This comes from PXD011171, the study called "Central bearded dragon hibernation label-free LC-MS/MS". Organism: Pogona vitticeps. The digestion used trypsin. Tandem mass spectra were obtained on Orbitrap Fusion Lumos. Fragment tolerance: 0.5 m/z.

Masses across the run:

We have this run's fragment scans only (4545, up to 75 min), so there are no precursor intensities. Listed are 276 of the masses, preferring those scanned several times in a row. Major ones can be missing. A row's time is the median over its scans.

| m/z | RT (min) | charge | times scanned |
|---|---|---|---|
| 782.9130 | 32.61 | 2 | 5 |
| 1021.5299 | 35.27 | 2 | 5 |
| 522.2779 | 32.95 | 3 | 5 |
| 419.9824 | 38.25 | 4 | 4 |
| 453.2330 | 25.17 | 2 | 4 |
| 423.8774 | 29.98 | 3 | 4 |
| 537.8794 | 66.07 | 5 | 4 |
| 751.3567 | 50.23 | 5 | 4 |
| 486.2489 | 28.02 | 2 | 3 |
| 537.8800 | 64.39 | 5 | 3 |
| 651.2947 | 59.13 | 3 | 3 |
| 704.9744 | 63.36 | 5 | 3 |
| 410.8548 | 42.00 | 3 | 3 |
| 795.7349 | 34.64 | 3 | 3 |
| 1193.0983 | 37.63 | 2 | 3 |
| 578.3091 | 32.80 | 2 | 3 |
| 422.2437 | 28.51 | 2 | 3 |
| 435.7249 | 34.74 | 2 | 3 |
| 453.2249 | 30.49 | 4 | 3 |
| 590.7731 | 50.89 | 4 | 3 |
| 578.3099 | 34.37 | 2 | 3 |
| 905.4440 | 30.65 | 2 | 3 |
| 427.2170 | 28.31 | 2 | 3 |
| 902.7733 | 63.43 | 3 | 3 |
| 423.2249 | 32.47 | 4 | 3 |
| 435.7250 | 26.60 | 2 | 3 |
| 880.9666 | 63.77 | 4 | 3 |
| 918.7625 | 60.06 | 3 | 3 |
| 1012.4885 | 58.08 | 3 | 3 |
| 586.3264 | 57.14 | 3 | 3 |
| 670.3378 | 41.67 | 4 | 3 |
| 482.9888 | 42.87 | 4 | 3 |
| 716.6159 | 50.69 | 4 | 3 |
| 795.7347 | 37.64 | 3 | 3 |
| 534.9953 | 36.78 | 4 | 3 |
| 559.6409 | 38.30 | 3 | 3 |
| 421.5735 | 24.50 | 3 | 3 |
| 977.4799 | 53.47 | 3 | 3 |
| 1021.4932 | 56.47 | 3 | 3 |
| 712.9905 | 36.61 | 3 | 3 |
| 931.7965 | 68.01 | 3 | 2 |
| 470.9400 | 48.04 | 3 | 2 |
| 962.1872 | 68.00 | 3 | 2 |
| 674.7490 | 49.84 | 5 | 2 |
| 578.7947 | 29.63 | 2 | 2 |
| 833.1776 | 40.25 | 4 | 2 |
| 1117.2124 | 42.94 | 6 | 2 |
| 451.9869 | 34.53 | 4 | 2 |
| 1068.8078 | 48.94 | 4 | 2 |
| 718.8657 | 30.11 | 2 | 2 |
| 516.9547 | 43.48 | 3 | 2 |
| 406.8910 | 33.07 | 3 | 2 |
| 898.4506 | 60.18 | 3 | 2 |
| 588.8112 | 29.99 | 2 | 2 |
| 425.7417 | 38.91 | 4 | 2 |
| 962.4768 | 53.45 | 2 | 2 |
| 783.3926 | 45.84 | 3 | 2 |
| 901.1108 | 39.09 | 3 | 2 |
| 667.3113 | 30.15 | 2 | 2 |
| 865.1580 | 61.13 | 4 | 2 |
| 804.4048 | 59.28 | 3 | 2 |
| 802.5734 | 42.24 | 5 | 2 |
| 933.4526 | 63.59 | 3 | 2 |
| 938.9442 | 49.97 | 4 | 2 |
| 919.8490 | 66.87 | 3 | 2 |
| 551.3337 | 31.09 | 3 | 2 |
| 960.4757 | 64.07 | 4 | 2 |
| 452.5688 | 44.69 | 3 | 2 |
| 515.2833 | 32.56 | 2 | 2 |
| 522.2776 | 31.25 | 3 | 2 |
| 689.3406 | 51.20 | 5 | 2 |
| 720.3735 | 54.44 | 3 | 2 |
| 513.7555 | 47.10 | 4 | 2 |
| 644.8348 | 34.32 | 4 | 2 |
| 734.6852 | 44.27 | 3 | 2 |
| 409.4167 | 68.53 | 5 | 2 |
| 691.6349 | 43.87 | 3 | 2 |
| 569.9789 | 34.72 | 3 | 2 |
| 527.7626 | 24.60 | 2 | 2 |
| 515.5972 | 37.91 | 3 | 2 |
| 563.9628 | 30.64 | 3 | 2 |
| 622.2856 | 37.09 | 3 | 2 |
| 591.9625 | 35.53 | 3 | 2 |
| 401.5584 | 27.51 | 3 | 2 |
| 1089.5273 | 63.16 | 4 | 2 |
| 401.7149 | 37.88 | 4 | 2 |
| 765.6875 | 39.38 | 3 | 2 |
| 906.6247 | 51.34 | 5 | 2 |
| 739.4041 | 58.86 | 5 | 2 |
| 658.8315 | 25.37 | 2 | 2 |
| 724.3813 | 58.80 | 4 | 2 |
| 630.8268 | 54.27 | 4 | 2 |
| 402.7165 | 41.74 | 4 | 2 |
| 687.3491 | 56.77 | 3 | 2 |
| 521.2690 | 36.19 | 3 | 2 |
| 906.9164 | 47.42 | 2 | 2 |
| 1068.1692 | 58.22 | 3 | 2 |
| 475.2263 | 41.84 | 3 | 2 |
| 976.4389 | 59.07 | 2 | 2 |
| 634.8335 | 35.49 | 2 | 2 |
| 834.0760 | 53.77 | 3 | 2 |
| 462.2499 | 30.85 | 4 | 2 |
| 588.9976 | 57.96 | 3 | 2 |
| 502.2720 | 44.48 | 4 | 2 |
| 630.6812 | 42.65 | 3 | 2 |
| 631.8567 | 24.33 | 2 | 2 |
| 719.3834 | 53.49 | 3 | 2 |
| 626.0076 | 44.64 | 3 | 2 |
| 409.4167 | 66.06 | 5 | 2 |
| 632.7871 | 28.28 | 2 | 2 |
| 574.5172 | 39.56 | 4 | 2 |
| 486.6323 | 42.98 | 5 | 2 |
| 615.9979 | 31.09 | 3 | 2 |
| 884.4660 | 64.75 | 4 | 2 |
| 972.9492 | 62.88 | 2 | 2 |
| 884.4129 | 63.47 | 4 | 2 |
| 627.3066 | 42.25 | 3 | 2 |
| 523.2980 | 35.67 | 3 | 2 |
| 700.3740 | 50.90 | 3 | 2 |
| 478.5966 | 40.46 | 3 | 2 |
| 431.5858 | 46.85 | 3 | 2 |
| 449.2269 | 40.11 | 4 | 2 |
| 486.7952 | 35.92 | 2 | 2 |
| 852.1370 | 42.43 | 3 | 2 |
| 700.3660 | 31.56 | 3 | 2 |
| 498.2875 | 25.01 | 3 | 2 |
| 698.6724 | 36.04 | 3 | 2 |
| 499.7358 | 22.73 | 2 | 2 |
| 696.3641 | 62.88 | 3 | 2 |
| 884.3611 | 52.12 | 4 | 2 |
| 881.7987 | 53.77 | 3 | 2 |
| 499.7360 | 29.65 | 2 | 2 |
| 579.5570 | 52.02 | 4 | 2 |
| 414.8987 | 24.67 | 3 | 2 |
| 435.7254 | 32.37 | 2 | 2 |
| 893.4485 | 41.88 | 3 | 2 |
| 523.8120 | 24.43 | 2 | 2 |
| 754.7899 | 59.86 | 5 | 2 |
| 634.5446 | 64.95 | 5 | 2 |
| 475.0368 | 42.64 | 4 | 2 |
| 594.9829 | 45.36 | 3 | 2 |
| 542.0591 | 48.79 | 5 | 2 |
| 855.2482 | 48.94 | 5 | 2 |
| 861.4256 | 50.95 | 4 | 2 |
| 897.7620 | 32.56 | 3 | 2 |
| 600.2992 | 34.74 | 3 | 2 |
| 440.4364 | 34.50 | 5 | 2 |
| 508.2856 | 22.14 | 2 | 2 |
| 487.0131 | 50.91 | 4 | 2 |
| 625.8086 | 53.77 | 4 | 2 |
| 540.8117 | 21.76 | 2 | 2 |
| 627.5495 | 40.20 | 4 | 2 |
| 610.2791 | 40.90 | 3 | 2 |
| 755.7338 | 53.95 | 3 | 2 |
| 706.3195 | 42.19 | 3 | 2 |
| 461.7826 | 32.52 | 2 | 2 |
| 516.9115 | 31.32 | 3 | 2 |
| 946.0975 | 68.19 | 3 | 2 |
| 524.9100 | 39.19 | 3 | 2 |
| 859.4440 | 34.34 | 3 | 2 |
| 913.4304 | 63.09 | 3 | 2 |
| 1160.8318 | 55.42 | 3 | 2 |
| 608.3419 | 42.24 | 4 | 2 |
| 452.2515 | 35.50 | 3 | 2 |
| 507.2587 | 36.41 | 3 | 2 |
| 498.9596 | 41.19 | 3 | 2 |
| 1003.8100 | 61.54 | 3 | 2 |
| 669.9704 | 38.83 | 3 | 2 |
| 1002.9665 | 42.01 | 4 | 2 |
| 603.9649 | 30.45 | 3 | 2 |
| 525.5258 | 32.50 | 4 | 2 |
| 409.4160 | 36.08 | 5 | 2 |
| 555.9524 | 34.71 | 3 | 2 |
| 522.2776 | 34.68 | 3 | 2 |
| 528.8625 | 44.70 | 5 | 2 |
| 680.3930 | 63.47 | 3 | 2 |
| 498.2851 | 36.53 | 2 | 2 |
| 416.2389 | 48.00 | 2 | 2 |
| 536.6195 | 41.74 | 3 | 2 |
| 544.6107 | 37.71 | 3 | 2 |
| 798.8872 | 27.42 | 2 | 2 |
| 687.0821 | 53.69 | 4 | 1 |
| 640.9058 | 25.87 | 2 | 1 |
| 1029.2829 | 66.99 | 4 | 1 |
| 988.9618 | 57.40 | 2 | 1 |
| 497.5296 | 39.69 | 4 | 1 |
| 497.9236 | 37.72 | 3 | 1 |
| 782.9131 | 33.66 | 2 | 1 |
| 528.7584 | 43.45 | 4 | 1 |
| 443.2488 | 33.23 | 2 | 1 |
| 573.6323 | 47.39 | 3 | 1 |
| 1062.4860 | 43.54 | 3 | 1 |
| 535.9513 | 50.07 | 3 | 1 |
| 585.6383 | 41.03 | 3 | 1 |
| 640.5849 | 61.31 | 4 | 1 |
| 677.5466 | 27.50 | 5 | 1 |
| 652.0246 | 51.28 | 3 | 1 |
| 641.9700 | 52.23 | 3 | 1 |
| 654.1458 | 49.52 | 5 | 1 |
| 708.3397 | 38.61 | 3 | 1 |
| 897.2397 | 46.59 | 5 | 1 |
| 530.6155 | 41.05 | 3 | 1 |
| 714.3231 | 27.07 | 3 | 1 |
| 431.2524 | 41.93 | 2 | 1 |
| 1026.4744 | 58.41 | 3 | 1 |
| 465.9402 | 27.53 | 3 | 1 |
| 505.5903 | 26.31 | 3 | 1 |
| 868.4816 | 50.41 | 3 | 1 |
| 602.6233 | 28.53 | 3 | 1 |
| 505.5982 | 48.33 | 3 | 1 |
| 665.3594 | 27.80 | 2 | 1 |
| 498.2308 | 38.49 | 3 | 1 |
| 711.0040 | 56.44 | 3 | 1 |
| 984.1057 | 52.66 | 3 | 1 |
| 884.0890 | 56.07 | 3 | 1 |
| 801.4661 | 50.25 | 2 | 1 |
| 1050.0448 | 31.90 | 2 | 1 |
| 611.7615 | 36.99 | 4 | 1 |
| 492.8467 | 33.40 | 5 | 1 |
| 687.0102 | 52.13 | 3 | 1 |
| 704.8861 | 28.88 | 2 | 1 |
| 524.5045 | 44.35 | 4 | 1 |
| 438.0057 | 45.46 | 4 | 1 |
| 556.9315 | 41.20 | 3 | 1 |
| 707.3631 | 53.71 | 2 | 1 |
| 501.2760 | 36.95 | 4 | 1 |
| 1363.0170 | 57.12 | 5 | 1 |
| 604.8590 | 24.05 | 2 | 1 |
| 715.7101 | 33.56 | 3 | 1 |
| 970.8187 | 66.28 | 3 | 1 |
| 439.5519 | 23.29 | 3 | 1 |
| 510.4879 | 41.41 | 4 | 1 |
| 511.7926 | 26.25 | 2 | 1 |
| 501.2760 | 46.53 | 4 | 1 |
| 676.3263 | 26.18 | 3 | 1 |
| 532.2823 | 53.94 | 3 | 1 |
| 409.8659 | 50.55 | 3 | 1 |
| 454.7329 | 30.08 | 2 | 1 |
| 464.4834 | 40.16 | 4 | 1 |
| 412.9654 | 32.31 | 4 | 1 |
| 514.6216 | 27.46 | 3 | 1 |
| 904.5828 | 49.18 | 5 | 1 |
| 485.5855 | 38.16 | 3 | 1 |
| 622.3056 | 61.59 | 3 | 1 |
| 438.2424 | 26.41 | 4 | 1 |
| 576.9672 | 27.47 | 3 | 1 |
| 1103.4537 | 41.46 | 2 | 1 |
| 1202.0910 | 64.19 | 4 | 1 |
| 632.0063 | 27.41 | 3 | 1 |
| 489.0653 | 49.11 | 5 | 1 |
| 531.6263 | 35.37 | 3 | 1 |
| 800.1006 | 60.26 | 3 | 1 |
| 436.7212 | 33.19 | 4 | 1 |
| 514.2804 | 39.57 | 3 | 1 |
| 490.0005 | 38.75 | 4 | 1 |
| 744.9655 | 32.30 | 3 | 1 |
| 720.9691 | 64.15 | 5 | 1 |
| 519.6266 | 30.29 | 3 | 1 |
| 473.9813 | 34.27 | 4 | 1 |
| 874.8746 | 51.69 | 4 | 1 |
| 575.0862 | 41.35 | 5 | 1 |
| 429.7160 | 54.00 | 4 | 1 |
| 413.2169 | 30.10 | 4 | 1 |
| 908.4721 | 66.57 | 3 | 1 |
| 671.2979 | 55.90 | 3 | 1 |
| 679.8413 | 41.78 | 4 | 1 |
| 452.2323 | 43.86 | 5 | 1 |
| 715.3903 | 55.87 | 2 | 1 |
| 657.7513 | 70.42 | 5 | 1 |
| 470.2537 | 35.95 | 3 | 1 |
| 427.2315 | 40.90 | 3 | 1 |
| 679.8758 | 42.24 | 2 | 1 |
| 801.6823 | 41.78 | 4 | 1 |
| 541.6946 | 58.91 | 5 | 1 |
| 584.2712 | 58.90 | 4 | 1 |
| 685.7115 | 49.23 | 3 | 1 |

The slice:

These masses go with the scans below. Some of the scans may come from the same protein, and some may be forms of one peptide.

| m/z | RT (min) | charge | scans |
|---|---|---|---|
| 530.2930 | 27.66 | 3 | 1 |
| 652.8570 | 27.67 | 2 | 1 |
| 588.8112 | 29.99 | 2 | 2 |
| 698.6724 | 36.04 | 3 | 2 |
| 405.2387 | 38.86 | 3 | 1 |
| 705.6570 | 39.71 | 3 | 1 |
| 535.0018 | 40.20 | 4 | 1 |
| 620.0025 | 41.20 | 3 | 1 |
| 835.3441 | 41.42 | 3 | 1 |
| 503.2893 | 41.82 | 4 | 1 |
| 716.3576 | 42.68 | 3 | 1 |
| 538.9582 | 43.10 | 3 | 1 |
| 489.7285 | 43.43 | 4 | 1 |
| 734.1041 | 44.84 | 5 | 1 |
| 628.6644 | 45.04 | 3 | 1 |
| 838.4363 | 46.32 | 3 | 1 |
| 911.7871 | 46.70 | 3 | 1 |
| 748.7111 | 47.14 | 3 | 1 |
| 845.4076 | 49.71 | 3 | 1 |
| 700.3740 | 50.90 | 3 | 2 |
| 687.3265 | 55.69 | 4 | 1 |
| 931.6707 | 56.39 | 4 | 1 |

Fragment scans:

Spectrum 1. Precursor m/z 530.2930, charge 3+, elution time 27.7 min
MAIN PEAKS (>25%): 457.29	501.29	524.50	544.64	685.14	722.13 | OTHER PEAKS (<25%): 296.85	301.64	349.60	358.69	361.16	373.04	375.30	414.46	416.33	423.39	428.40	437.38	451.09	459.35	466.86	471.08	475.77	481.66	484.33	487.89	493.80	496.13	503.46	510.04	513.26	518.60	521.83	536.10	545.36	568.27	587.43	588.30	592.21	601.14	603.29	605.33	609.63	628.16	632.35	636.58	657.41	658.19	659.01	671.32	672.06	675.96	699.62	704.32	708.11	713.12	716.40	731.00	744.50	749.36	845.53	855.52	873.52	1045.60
First choice: QRTDSKESLKPATK - 99%
Fragment matches: y4 416.33, y6 657.41, y7 744.50, y8 873.52, y8^2 437.38, y10^2 544.64, y13^2 731.00, b6 716.40, b6^2 358.69, b7 845.53, b7^2 423.39, b8^2 466.86, b9 1045.60, b10^2 587.43, b12^2 671.32, b13^2 722.13, y8-18 855.52, y8-18^2 428.40, b4-17 484.33, b7-18^2 414.46, b13-18^2 713.12, b4 or y9^2 501.29, precursor-18^3 524.50

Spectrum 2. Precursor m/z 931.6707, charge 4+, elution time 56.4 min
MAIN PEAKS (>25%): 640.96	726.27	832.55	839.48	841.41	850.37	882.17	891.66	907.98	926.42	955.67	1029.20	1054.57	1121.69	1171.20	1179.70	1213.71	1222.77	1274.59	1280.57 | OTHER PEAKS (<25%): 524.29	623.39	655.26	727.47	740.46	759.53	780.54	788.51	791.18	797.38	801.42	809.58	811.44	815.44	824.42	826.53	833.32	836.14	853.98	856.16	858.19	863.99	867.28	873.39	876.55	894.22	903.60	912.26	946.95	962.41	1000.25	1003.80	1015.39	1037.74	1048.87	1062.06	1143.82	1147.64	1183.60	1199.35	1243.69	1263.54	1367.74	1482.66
First choice: TPVQDHRSPEQSTMSVEFGQDSPEQSLAMDFSR - 99%
Fragment matches: y4 524.29, y5 655.26, y6 726.27, y7 839.48, y8 926.42, y9 1054.57, y10 1183.60, y11 1280.57, y11^2 640.96, y12 1367.74, y13 1482.66, y16^2 907.98, b10 1147.64, b15^2 841.41, b17^2 955.67, b18^2 1029.20, b20^2 1121.69, b22^2 1222.77, y11-17 1263.54, b22-18^2 1213.71, y6+i 727.47

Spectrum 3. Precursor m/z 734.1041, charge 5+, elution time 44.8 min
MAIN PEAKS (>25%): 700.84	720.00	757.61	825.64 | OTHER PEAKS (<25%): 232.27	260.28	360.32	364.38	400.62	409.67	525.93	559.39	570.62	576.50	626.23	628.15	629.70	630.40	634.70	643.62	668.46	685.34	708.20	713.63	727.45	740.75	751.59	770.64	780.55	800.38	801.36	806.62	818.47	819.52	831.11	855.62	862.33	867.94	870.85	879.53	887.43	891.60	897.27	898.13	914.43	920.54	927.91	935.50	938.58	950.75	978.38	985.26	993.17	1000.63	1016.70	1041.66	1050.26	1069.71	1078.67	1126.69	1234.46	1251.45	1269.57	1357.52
First choice: C[Carbamidomethyl]VNGQC[Carbamidomethyl]VC[Carbamidomethyl]SEGFLGPDC[Carbamidomethyl]GEVRC[Carbamidomethyl]PNDC[Carbamidomethyl]HNRGR - 99%
Fragment matches: y6^2 400.62, y7 914.43, y15^3 629.70, y18^2 1078.67, y24^3 950.75, b5 559.39, b7 818.47, b8 978.38, b11 1251.45, y18-18^3 713.63, b7-17 801.36, y23^3 or y7-17 897.27, b7+i 819.52

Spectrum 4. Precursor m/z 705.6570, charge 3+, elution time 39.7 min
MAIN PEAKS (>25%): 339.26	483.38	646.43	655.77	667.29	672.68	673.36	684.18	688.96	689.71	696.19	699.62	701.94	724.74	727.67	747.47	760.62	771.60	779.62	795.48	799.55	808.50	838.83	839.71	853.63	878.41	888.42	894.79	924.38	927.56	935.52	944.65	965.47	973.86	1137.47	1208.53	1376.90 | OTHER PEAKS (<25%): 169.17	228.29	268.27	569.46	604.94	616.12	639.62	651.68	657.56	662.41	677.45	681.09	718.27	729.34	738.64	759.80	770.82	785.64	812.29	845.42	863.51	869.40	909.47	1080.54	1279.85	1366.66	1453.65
First choice: VKVDGYSGTAGDSMTYHNGR - 99%
Fragment matches: y5 646.43, y6 747.47, y7 878.41, y8 965.47, y9 1080.54, y10 1137.47, y10^2 569.46, y11 1208.53, y11^2 604.94, y12^2 655.77, y13 1366.66, y13^2 684.18, y14 1453.65, y14^2 727.67, y17^2 894.79, y18^2 944.65, y19^3 672.68, b2 228.29, b6 662.41, y6-18 729.34, y18-18^2 935.52, y4 or y8^2 483.38, precursor-18^3 699.62

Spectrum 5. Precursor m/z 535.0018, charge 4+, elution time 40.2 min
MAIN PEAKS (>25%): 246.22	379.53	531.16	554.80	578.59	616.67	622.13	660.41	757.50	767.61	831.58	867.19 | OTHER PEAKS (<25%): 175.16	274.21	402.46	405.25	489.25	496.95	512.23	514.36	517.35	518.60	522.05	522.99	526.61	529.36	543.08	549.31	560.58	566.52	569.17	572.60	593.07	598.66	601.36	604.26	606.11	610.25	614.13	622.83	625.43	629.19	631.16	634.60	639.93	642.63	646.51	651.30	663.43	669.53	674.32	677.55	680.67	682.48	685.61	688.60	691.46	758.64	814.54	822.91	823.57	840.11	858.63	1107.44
First choice: C[Carbamidomethyl]LMAQYNRNDNPEEVKR - 99%
Fragment matches: y1 175.16, y3 402.46, y5 660.41, y6 757.50, y6^2 379.53, y10^2 629.19, y12^2 767.61, y13^2 831.58, y13^3 554.80, y14^2 867.19, y14^3 578.59, y15^3 622.13, b2 274.21, b3 405.25, b5 604.26, y4-17 514.36, a2 246.22, y6+i 758.64

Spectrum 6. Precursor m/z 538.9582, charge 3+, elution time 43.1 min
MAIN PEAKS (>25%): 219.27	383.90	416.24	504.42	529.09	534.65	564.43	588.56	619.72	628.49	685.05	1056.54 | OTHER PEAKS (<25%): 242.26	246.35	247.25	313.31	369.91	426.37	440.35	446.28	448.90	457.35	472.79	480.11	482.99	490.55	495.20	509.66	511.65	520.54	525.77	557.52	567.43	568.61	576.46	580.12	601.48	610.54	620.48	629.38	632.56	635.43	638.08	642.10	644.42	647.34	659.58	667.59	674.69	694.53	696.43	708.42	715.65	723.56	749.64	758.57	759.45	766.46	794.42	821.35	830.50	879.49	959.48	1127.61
First choice: VFLQAPEAGGAKAEAR - 99%
Fragment matches: y2 246.35, y4 446.28, y9 830.50, y10 959.48, y10^2 480.11, y11 1056.54, y11^2 529.09, y12 1127.61, y12^2 564.43, y13^2 628.49, y14^2 685.05, y15^2 758.57, b2 247.25, b12-18^2 576.46, a2 219.27

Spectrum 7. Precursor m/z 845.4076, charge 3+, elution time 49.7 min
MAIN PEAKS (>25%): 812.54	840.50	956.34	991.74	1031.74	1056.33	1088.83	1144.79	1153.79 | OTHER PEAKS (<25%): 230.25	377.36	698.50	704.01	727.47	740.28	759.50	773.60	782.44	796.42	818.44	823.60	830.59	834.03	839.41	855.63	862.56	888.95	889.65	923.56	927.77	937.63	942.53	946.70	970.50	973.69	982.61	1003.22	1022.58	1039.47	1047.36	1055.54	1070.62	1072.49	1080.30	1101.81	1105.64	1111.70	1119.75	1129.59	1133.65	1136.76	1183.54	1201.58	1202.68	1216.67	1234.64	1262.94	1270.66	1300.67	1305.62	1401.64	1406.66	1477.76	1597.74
First choice: RLNDNGGLPPVTVETEENHESNL - 90%
Fragment matches: y9 1072.49, y10 1201.58, y11 1300.67, y12 1401.64, y14 1597.74, b7 727.47, b8 840.50, b9 937.63, b11 1133.65, b12 1234.64, b15^2 782.44, b20^2 1101.81, y9-17 1055.54, y10-18 1183.54, b8-17 823.60, b12-18 1216.67, b15-18^2 773.60, a8 812.54

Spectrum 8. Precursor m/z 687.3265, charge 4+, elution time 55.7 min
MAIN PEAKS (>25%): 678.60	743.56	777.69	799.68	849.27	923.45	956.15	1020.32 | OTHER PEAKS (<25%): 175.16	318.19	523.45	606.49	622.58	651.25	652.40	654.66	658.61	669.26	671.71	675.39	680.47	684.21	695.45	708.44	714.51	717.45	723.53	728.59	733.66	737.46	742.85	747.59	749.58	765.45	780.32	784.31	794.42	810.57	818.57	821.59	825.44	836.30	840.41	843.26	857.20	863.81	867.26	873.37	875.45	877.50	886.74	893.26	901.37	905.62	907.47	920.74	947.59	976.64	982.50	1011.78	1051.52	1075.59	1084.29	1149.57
First choice: AMDVYQKALELESGC[Carbamidomethyl]KEAAEGYQR - 99%
Fragment matches: y1 175.16, y4 523.45, y5 652.40, y7 794.42, y8 923.45, y9 1051.52, y10^2 606.49, y12^2 678.60, y13^2 742.85, y14^2 799.68, y16^2 920.74, y17^2 956.15, y18^2 1020.32, y19^2 1084.29, y20^3 777.69, b3 318.19, b6 708.44, b8 907.47, b10 1149.57

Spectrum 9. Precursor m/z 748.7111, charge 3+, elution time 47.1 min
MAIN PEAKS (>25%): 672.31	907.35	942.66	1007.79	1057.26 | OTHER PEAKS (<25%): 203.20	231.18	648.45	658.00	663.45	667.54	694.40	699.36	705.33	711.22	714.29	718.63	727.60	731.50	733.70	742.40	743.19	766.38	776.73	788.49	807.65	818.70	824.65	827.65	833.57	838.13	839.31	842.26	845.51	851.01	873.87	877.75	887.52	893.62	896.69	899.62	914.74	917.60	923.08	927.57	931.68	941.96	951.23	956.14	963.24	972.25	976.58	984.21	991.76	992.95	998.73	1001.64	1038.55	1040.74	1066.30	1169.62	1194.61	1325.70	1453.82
First choice: no peptide assigned

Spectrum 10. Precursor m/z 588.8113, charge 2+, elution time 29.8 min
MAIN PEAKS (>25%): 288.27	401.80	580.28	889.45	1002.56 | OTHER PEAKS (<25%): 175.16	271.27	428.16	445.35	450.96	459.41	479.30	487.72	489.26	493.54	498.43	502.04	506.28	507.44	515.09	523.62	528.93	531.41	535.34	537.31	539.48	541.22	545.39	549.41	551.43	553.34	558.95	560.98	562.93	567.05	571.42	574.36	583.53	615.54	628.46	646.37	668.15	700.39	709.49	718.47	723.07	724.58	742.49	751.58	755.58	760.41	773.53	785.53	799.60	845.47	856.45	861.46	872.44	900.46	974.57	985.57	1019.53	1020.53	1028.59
First choice: MKDRTQELR - 99%
Fragment matches: y1 175.16, y2 288.27, y4 545.39, y5 646.37, y6^2 401.80, y7^2 459.41, b4 531.41, b6 760.41, b7 889.45, b8 1002.56, y2-17 271.27, y5-18 628.46, y6-17 785.53, y7-17 900.46, y8-17 1028.59, b6-18 742.49, b7-17 872.44, b8-17 985.57, a7 861.46, a8 974.57, precursor-18^2 580.28

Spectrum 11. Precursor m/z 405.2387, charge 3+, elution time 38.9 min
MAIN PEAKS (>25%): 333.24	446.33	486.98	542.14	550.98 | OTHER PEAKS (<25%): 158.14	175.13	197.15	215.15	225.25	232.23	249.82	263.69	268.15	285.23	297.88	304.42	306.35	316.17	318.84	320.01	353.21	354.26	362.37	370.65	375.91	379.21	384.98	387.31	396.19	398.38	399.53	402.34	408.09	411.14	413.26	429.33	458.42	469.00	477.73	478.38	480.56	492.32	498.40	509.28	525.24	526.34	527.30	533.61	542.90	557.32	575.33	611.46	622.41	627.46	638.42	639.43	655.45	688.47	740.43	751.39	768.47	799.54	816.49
First choice: IQRQLEITGR - 99%
Fragment matches: y1 175.13, y2 232.23, y3 333.24, y4 446.33, y5 575.33, y6 688.47, y7 816.49, y8^2 486.98, y9^2 550.98, b3 398.38, b4 526.34, b4^2 263.69, b5 639.43, b6 768.47, y2-17 215.15, y3-17 316.17, y5-18 557.32, b4-17 509.28, b5-17 622.41, b3+i 399.53, b4+i 527.30

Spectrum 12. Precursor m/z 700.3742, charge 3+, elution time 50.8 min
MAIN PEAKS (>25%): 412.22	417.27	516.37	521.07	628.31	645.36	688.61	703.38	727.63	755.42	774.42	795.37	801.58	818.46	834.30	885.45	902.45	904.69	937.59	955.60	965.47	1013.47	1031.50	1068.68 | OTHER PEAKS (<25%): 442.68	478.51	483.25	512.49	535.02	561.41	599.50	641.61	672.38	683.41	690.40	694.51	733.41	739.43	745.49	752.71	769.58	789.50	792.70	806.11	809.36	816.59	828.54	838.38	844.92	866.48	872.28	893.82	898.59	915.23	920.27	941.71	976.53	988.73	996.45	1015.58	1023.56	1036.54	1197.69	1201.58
First choice: SKLKAIEQGIEQEEVQNR - 99%
Fragment matches: y3 417.27, y4 516.37, y5 645.36, y6 774.42, y7 902.45, y8 1031.50, y10 1201.58, b6 641.61, b8 898.59, b9 955.60, b9^2 478.51, b10 1068.68, b10^2 535.02, b11 1197.69, b11^2 599.50, b14^2 792.70, b9-18 937.59, precursor-18^3 694.51

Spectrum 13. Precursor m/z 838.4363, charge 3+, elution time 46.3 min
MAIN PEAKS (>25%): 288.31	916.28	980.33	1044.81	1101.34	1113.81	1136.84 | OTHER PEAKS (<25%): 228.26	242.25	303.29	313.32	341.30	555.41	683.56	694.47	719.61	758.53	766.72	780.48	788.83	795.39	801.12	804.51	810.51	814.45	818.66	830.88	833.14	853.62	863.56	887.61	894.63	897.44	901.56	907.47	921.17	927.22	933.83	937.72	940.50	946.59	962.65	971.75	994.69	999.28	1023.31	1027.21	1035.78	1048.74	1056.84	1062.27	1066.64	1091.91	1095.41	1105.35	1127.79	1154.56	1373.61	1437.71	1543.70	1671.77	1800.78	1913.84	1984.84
First choice: LKAIEQGIEQEEVQNRSSADLR - 99%
Fragment matches: y2 288.31, y7 804.51, y13^2 766.72, y14^2 830.88, y15^2 887.61, y16^2 916.28, y17^2 980.33, y18^2 1044.81, y19^2 1101.34, y20^2 1136.84, y21^3 801.12, b2 242.25, b3 313.32, b5 555.41, b6 683.56, b8 853.62, b16^2 933.83, b20^2 1113.81, y8-17 901.56, y18-18^2 1035.78

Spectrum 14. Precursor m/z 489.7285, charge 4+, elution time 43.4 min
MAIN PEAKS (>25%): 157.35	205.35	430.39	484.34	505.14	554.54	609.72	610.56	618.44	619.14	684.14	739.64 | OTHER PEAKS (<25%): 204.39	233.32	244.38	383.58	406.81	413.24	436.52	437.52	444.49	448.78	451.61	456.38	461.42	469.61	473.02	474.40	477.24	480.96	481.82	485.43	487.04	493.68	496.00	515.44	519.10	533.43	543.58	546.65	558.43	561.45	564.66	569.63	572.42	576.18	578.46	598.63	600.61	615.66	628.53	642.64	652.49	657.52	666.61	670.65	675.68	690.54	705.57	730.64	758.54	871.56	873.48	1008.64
First choice: C[Carbamidomethyl]ASC[Carbamidomethyl]PYRGMPAFKPGEK - 99%
Fragment matches: y4 430.39, y5 558.43, y6 705.57, y8 873.48, y11^2 609.72, y13^2 739.64, y7-18 758.54

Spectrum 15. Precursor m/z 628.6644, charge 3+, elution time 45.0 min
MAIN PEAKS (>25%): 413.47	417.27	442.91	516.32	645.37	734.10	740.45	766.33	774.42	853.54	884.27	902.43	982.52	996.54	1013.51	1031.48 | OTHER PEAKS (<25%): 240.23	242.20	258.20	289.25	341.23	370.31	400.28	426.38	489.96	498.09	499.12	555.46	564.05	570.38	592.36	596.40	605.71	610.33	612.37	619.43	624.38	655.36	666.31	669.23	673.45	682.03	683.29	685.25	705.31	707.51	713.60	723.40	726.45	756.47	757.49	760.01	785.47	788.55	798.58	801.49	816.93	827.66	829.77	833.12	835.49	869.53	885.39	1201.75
Relative to scan 12, the neutral mass is about 215.13 Da lighter. Shared peaks include scan 12's y3, y4, y5, y6, y7, y8 and y10. Shifted by that mass: that scan's b6 to 426.38 (b4 here), b9 to 740.45 (b7 here), b10 to 853.54 (b8 here), b11 to 982.52 (b9 here).
First choice: LKAIEQGIEQEEVQNR - 99%
Fragment matches: y2 289.25, y3 417.27, y4 516.32, y5 645.37, y6 774.42, y7 902.43, y8 1031.48, y10 1201.75, b2 242.20, b4 426.38, b5 555.46, b7 740.45, b8 853.54, b9 982.52, b14^2 798.58, b7-17 723.40, b8-18 835.49

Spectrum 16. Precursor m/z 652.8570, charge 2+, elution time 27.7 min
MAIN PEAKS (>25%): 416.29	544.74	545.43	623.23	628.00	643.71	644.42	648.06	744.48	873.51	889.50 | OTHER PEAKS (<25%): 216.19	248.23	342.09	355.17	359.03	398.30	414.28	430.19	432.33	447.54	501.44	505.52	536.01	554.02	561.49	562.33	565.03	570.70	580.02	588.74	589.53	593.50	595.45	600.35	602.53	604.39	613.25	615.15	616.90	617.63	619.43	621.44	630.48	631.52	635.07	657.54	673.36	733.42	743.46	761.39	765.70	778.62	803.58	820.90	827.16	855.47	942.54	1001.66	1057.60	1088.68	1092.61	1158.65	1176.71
Compared with scan 1, the neutral mass is about 284.16 Da lighter. The peaks in common include that scan's y4, y6, y7, y8 and y10^2. Shifted by that mass, divided by the ion's charge: that scan's b6 to 432.33 (b4 here), b9 to 761.39 (b7 here), b13^2 to 580.02 (b11^2 here).
First choice: TDSKESLKPATK - 99%
Fragment matches: y2 248.23, y4 416.29, y6 657.54, y7 744.48, y8 873.51, y9 1001.66, y9^2 501.44, y10 1088.68, y10^2 544.74, y11^2 602.53, b4 432.33, b7 761.39, b8 889.50, b10 1057.60, b11 1158.65, b11^2 580.02, y4-18 398.30, y8-18 855.47, y10-18^2 536.01, y11-18^2 593.50, b4-18 414.28, b7-18 743.46, a7 733.42, precursor-18^2 643.71

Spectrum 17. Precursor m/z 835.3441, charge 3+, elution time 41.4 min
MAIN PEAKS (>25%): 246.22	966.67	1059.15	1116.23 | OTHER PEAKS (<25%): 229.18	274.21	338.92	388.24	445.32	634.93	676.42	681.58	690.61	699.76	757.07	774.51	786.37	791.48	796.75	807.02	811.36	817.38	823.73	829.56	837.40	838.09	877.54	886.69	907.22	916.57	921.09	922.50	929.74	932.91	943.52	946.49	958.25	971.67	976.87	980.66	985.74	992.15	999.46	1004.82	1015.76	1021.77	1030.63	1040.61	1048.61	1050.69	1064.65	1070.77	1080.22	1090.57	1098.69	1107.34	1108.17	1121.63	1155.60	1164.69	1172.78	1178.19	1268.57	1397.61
First choice: C[Carbamidomethyl]INGQC[Carbamidomethyl]VC[Carbamidomethyl]DEGYTGVDC[Carbamidomethyl]GQRR - 99%
Fragment matches: y5 676.42, y5^2 338.92, y6 791.48, y9 1048.61, y11 1268.57, y11^2 634.93, y12 1397.61, y12^2 699.76, y13^2 757.07, y15^2 886.69, y16^2 966.67, y18^2 1059.15, y19^2 1116.23, y20^2 1172.78, b2 274.21, b3 388.24, b4 445.32, b9 1107.34, y17-18^2 1021.77, a2 246.22, y17^2 or y9-18 1030.63, precursor-18^3 829.56

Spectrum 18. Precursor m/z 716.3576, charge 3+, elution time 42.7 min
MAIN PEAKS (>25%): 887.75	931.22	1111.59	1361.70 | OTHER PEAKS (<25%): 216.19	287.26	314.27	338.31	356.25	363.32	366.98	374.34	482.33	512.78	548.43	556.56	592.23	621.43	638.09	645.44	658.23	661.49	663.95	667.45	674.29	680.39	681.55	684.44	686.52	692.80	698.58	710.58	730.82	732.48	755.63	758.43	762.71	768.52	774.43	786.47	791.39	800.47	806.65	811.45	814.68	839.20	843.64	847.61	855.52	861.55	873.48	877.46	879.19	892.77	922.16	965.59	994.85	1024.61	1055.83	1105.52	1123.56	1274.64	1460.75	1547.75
First choice: ASKSPESVSYSYEAIGKTSR - 99%
Fragment matches: y3 363.32, y5 548.43, y6 661.49, y7 732.48, y8 861.55, y9 1024.61, y9^2 512.78, y10 1111.59, y10^2 556.56, y11 1274.64, y11^2 638.09, y12 1361.70, y12^2 681.55, y13 1460.75, y14 1547.75, y14^2 774.43, y15^2 839.20, y16^2 887.75, y17^2 931.22, y18^3 663.95, b3 287.26, b4 374.34, b8 786.47, b9 873.48, b11 1123.56, b15^2 800.47, y17-18^2 922.16, b4-18 356.25, b8-18 768.52, b9-18 855.52, b11-18 1105.52, b15-18^2 791.39, a8 758.43, precursor-18^3 710.58

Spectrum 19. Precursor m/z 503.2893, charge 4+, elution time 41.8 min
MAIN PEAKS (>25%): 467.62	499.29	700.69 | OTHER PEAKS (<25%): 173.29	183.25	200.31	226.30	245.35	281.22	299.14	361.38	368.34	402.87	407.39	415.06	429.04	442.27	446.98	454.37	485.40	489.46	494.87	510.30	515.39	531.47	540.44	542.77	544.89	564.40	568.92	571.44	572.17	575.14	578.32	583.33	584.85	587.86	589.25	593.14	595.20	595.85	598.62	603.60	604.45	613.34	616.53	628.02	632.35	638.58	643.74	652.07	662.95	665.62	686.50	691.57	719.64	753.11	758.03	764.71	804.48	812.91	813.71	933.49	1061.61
First choice: QVASPKPAGLKESLDKVSR - 99%
Fragment matches: y3 361.38, y4 489.46, y9 1061.61, y9^2 531.47, y11^2 616.53, y12^2 652.07, y13^2 700.69, y15^3 542.77, y16^3 571.44, b3 299.14, y17-18^3 589.25, b4-18 368.34, a2 200.31, y13^3 or y8^2 467.62, b12-18^2 or y17^3 595.20

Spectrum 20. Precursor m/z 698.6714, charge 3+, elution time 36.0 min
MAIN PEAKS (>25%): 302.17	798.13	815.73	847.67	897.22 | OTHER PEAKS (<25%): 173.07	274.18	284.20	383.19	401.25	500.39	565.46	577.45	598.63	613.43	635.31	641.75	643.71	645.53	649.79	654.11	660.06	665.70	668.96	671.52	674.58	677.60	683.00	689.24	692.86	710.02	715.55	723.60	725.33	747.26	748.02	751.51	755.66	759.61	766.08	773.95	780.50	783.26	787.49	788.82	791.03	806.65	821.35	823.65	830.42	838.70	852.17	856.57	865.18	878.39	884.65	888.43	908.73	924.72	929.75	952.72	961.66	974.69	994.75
First choice: unidentified

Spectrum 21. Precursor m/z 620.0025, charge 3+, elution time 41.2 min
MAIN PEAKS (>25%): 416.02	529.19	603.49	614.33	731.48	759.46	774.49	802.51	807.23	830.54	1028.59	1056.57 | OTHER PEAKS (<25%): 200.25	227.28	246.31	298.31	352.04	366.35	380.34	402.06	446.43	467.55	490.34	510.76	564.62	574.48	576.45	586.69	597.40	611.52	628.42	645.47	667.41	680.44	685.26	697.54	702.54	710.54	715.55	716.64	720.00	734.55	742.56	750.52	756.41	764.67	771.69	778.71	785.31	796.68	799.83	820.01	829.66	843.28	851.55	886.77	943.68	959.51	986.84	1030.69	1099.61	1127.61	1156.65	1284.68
Relative to scan 6, this peptide measures about 243.13 Da heavier. Recurring here: scan 6's y4, y9, y10, y11, y11^2, y12, y12^2 and y14^2. Shifted by that mass: scan 6's b2 to 490.34 (b4 here).
First choice: SRVFLQAPEAGGAKAEAR - 99%
Fragment matches: y2 246.31, y4 446.43, y5 574.48, y6 645.47, y7 702.54, y8 759.46, y8^2 380.34, y9 830.54, y9^2 416.02, y10 959.51, y11 1056.57, y11^2 529.19, y12 1127.61, y12^2 564.62, y14^2 685.26, b4 490.34, b5 603.49, b6 731.48, b6^2 366.35, b7 802.51, b7^2 402.06, b9 1028.59, b10 1099.61, b11 1156.65, b13 1284.68, b15^2 742.56, b16^2 807.23, a7 774.49, y13^2 or y6-17 628.42, precursor-18^3 614.33

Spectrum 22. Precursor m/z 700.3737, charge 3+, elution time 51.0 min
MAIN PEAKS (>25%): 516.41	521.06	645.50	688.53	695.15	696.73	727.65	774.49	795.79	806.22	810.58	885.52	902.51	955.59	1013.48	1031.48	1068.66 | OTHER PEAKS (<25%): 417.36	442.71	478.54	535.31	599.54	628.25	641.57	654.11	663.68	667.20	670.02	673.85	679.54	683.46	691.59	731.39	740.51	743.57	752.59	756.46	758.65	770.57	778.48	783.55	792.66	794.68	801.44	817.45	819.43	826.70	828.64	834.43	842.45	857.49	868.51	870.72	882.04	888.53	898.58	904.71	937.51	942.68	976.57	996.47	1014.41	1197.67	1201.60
Same precursor as scan 12 and at about the same time. Shared peaks include that scan's b14^2, y3, y4, y5, y6, y7, y8 and y10.
First choice: SKLKAIEQGIEQEEVQNR - 99%
Fragment matches: y3 417.36, y4 516.41, y5 645.50, y6 774.49, y7 902.51, y8 1031.48, y10 1201.60, y16^2 942.68, b6 641.57, b7 770.57, b8 898.58, b9 955.59, b9^2 478.54, b10 1068.66, b11 1197.67, b11^2 599.54, b12^2 663.68, b14^2 792.66, y6-18 756.46, y7-17 or y15^2 885.52

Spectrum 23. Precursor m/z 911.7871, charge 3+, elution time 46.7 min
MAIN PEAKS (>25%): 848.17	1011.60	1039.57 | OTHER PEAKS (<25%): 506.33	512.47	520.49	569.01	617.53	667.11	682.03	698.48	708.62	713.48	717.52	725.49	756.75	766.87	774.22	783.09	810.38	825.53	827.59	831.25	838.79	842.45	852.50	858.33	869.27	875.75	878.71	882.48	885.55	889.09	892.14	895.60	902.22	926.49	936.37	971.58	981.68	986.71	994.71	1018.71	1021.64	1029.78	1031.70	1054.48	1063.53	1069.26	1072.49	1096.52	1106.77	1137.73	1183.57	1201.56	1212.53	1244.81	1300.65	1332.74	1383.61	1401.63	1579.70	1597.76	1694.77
Compared with scan 7, the neutral mass is about 199.14 Da heavier. Shared peaks include scan 7's y9, y10, y11, y12 and y14. Moved by the same mass: that scan's b7 to 926.49 (b9 here), b8 to 1039.57 (b10 here), b11 to 1332.74 (b13 here).
First choice: AKRLNDNGGLPPVTVETEENHESNL - 99%
Fragment matches: y6 713.48, y7 842.45, y9 1072.49, y10 1201.56, y11 1300.65, y12 1401.63, y14 1597.76, y15 1694.77, y15^2 848.17, y19^2 1018.71, b6 698.48, b9 926.49, b10 1039.57, b10^2 520.49, b11^2 569.01, b12^2 617.53, b13 1332.74, b13^2 667.11, b14^2 717.52, b15^2 766.87, b16^2 831.25, b23^2 1244.81, y9-18 1054.48, y10-18 1183.57, y12-18 1383.61, y14-18 1579.70, y16-18^2 895.60, b8-17 852.50, b10-18 1021.64

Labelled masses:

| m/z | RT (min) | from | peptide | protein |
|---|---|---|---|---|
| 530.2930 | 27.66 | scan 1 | QRTDSKESLKPATK | MAP1B |
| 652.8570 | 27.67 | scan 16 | TDSKESLKPATK | MAP1B |
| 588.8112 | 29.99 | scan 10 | MKDRTQELR | STX1B |
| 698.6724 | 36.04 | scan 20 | no label | - |
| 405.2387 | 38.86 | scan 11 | IQRQLEITGR | STX1B |
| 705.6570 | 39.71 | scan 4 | VKVDGYSGTAGDSMTYHNGR | TNC |
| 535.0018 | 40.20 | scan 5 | C[Carbamidomethyl]LMAQYNRNDNPEEVKR | STIP1 |
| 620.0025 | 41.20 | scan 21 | SRVFLQAPEAGGAKAEAR | PPP1R9B |
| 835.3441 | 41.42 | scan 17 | C[Carbamidomethyl]INGQC[Carbamidomethyl]VC[Carbamidomethyl]DEGYTGVDC[Carbamidomethyl]GQRR | TNC |
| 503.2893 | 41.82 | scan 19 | QVASPKPAGLKESLDKVSR | MAP1B |
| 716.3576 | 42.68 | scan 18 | ASKSPESVSYSYEAIGKTSR | MAP1B |
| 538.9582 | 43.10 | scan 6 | VFLQAPEAGGAKAEAR | PPP1R9B |
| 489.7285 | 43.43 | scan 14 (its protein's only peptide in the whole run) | C[Carbamidomethyl]ASC[Carbamidomethyl]PYRGMPAFKPGEK | CIAPIN1 (rests on one peptide) |
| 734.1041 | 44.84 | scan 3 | C[Carbamidomethyl]VNGQC[Carbamidomethyl]VC[Carbamidomethyl]SEGFLGPDC[Carbamidomethyl]GEVRC[Carbamidomethyl]PNDC[Carbamidomethyl]HNRGR | TNC |
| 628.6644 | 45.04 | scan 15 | LKAIEQGIEQEEVQNR | STX1B |
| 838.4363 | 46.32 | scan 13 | LKAIEQGIEQEEVQNRSSADLR | STX1B |
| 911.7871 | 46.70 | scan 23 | AKRLNDNGGLPPVTVETEENHESNL | SEPTIN3 |
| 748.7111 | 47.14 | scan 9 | no label | - |
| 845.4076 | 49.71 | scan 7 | RLNDNGGLPPVTVETEENHESNL | SEPTIN3 |
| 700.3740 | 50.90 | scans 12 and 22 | SKLKAIEQGIEQEEVQNR | STX1B |
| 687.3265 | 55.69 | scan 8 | AMDVYQKALELESGC[Carbamidomethyl]KEAAEGYQR | STIP1 |
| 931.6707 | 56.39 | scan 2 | TPVQDHRSPEQSTMSVEFGQDSPEQSLAMDFSR | MAP1B |

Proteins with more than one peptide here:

- Scans 1, 2, 16, 18 and 19: 5 peptides of Microtubule-associated protein 1B (MAP1B, A0A6J0TBL4). These scans cover residues 535-548, 1626-1658, 1968-1987 and 2200-2218 of its 2400 residues.
- Scans 3, 4 and 17: 3 peptides of Tenascin isoform X3 (TNC, A0ABM5F5I1). These scans cover residues 388-418, 605-625 and 2074-2093 of its 2174 residues.
- Scans 5 and 8: 2 peptides of Stress-induced-phosphoprotein 1 (STIP1, A0ABM5F4K1). These scans cover residues 447-487 of its 543 residues.
- Scans 6 and 21: 2 peptides of Neurabin-2 isoform X1 (PPP1R9B, A0A6J0TRQ9). These scans cover residues 251-268 of its 851 residues.
- Scans 7 and 23: 2 peptides of Neuronal-specific septin-3 isoform X1 (SEPTIN3, A0ABM5GF35). These scans cover residues 630-654 of its 654 residues.
- Scans 10, 11, 12, 13, 15 and 22: 5 peptides of Syntaxin-1B (STX1B, A0A6J0UUL9). These scans cover residues 1-9, 90-113 and 148-157 of its 288 residues.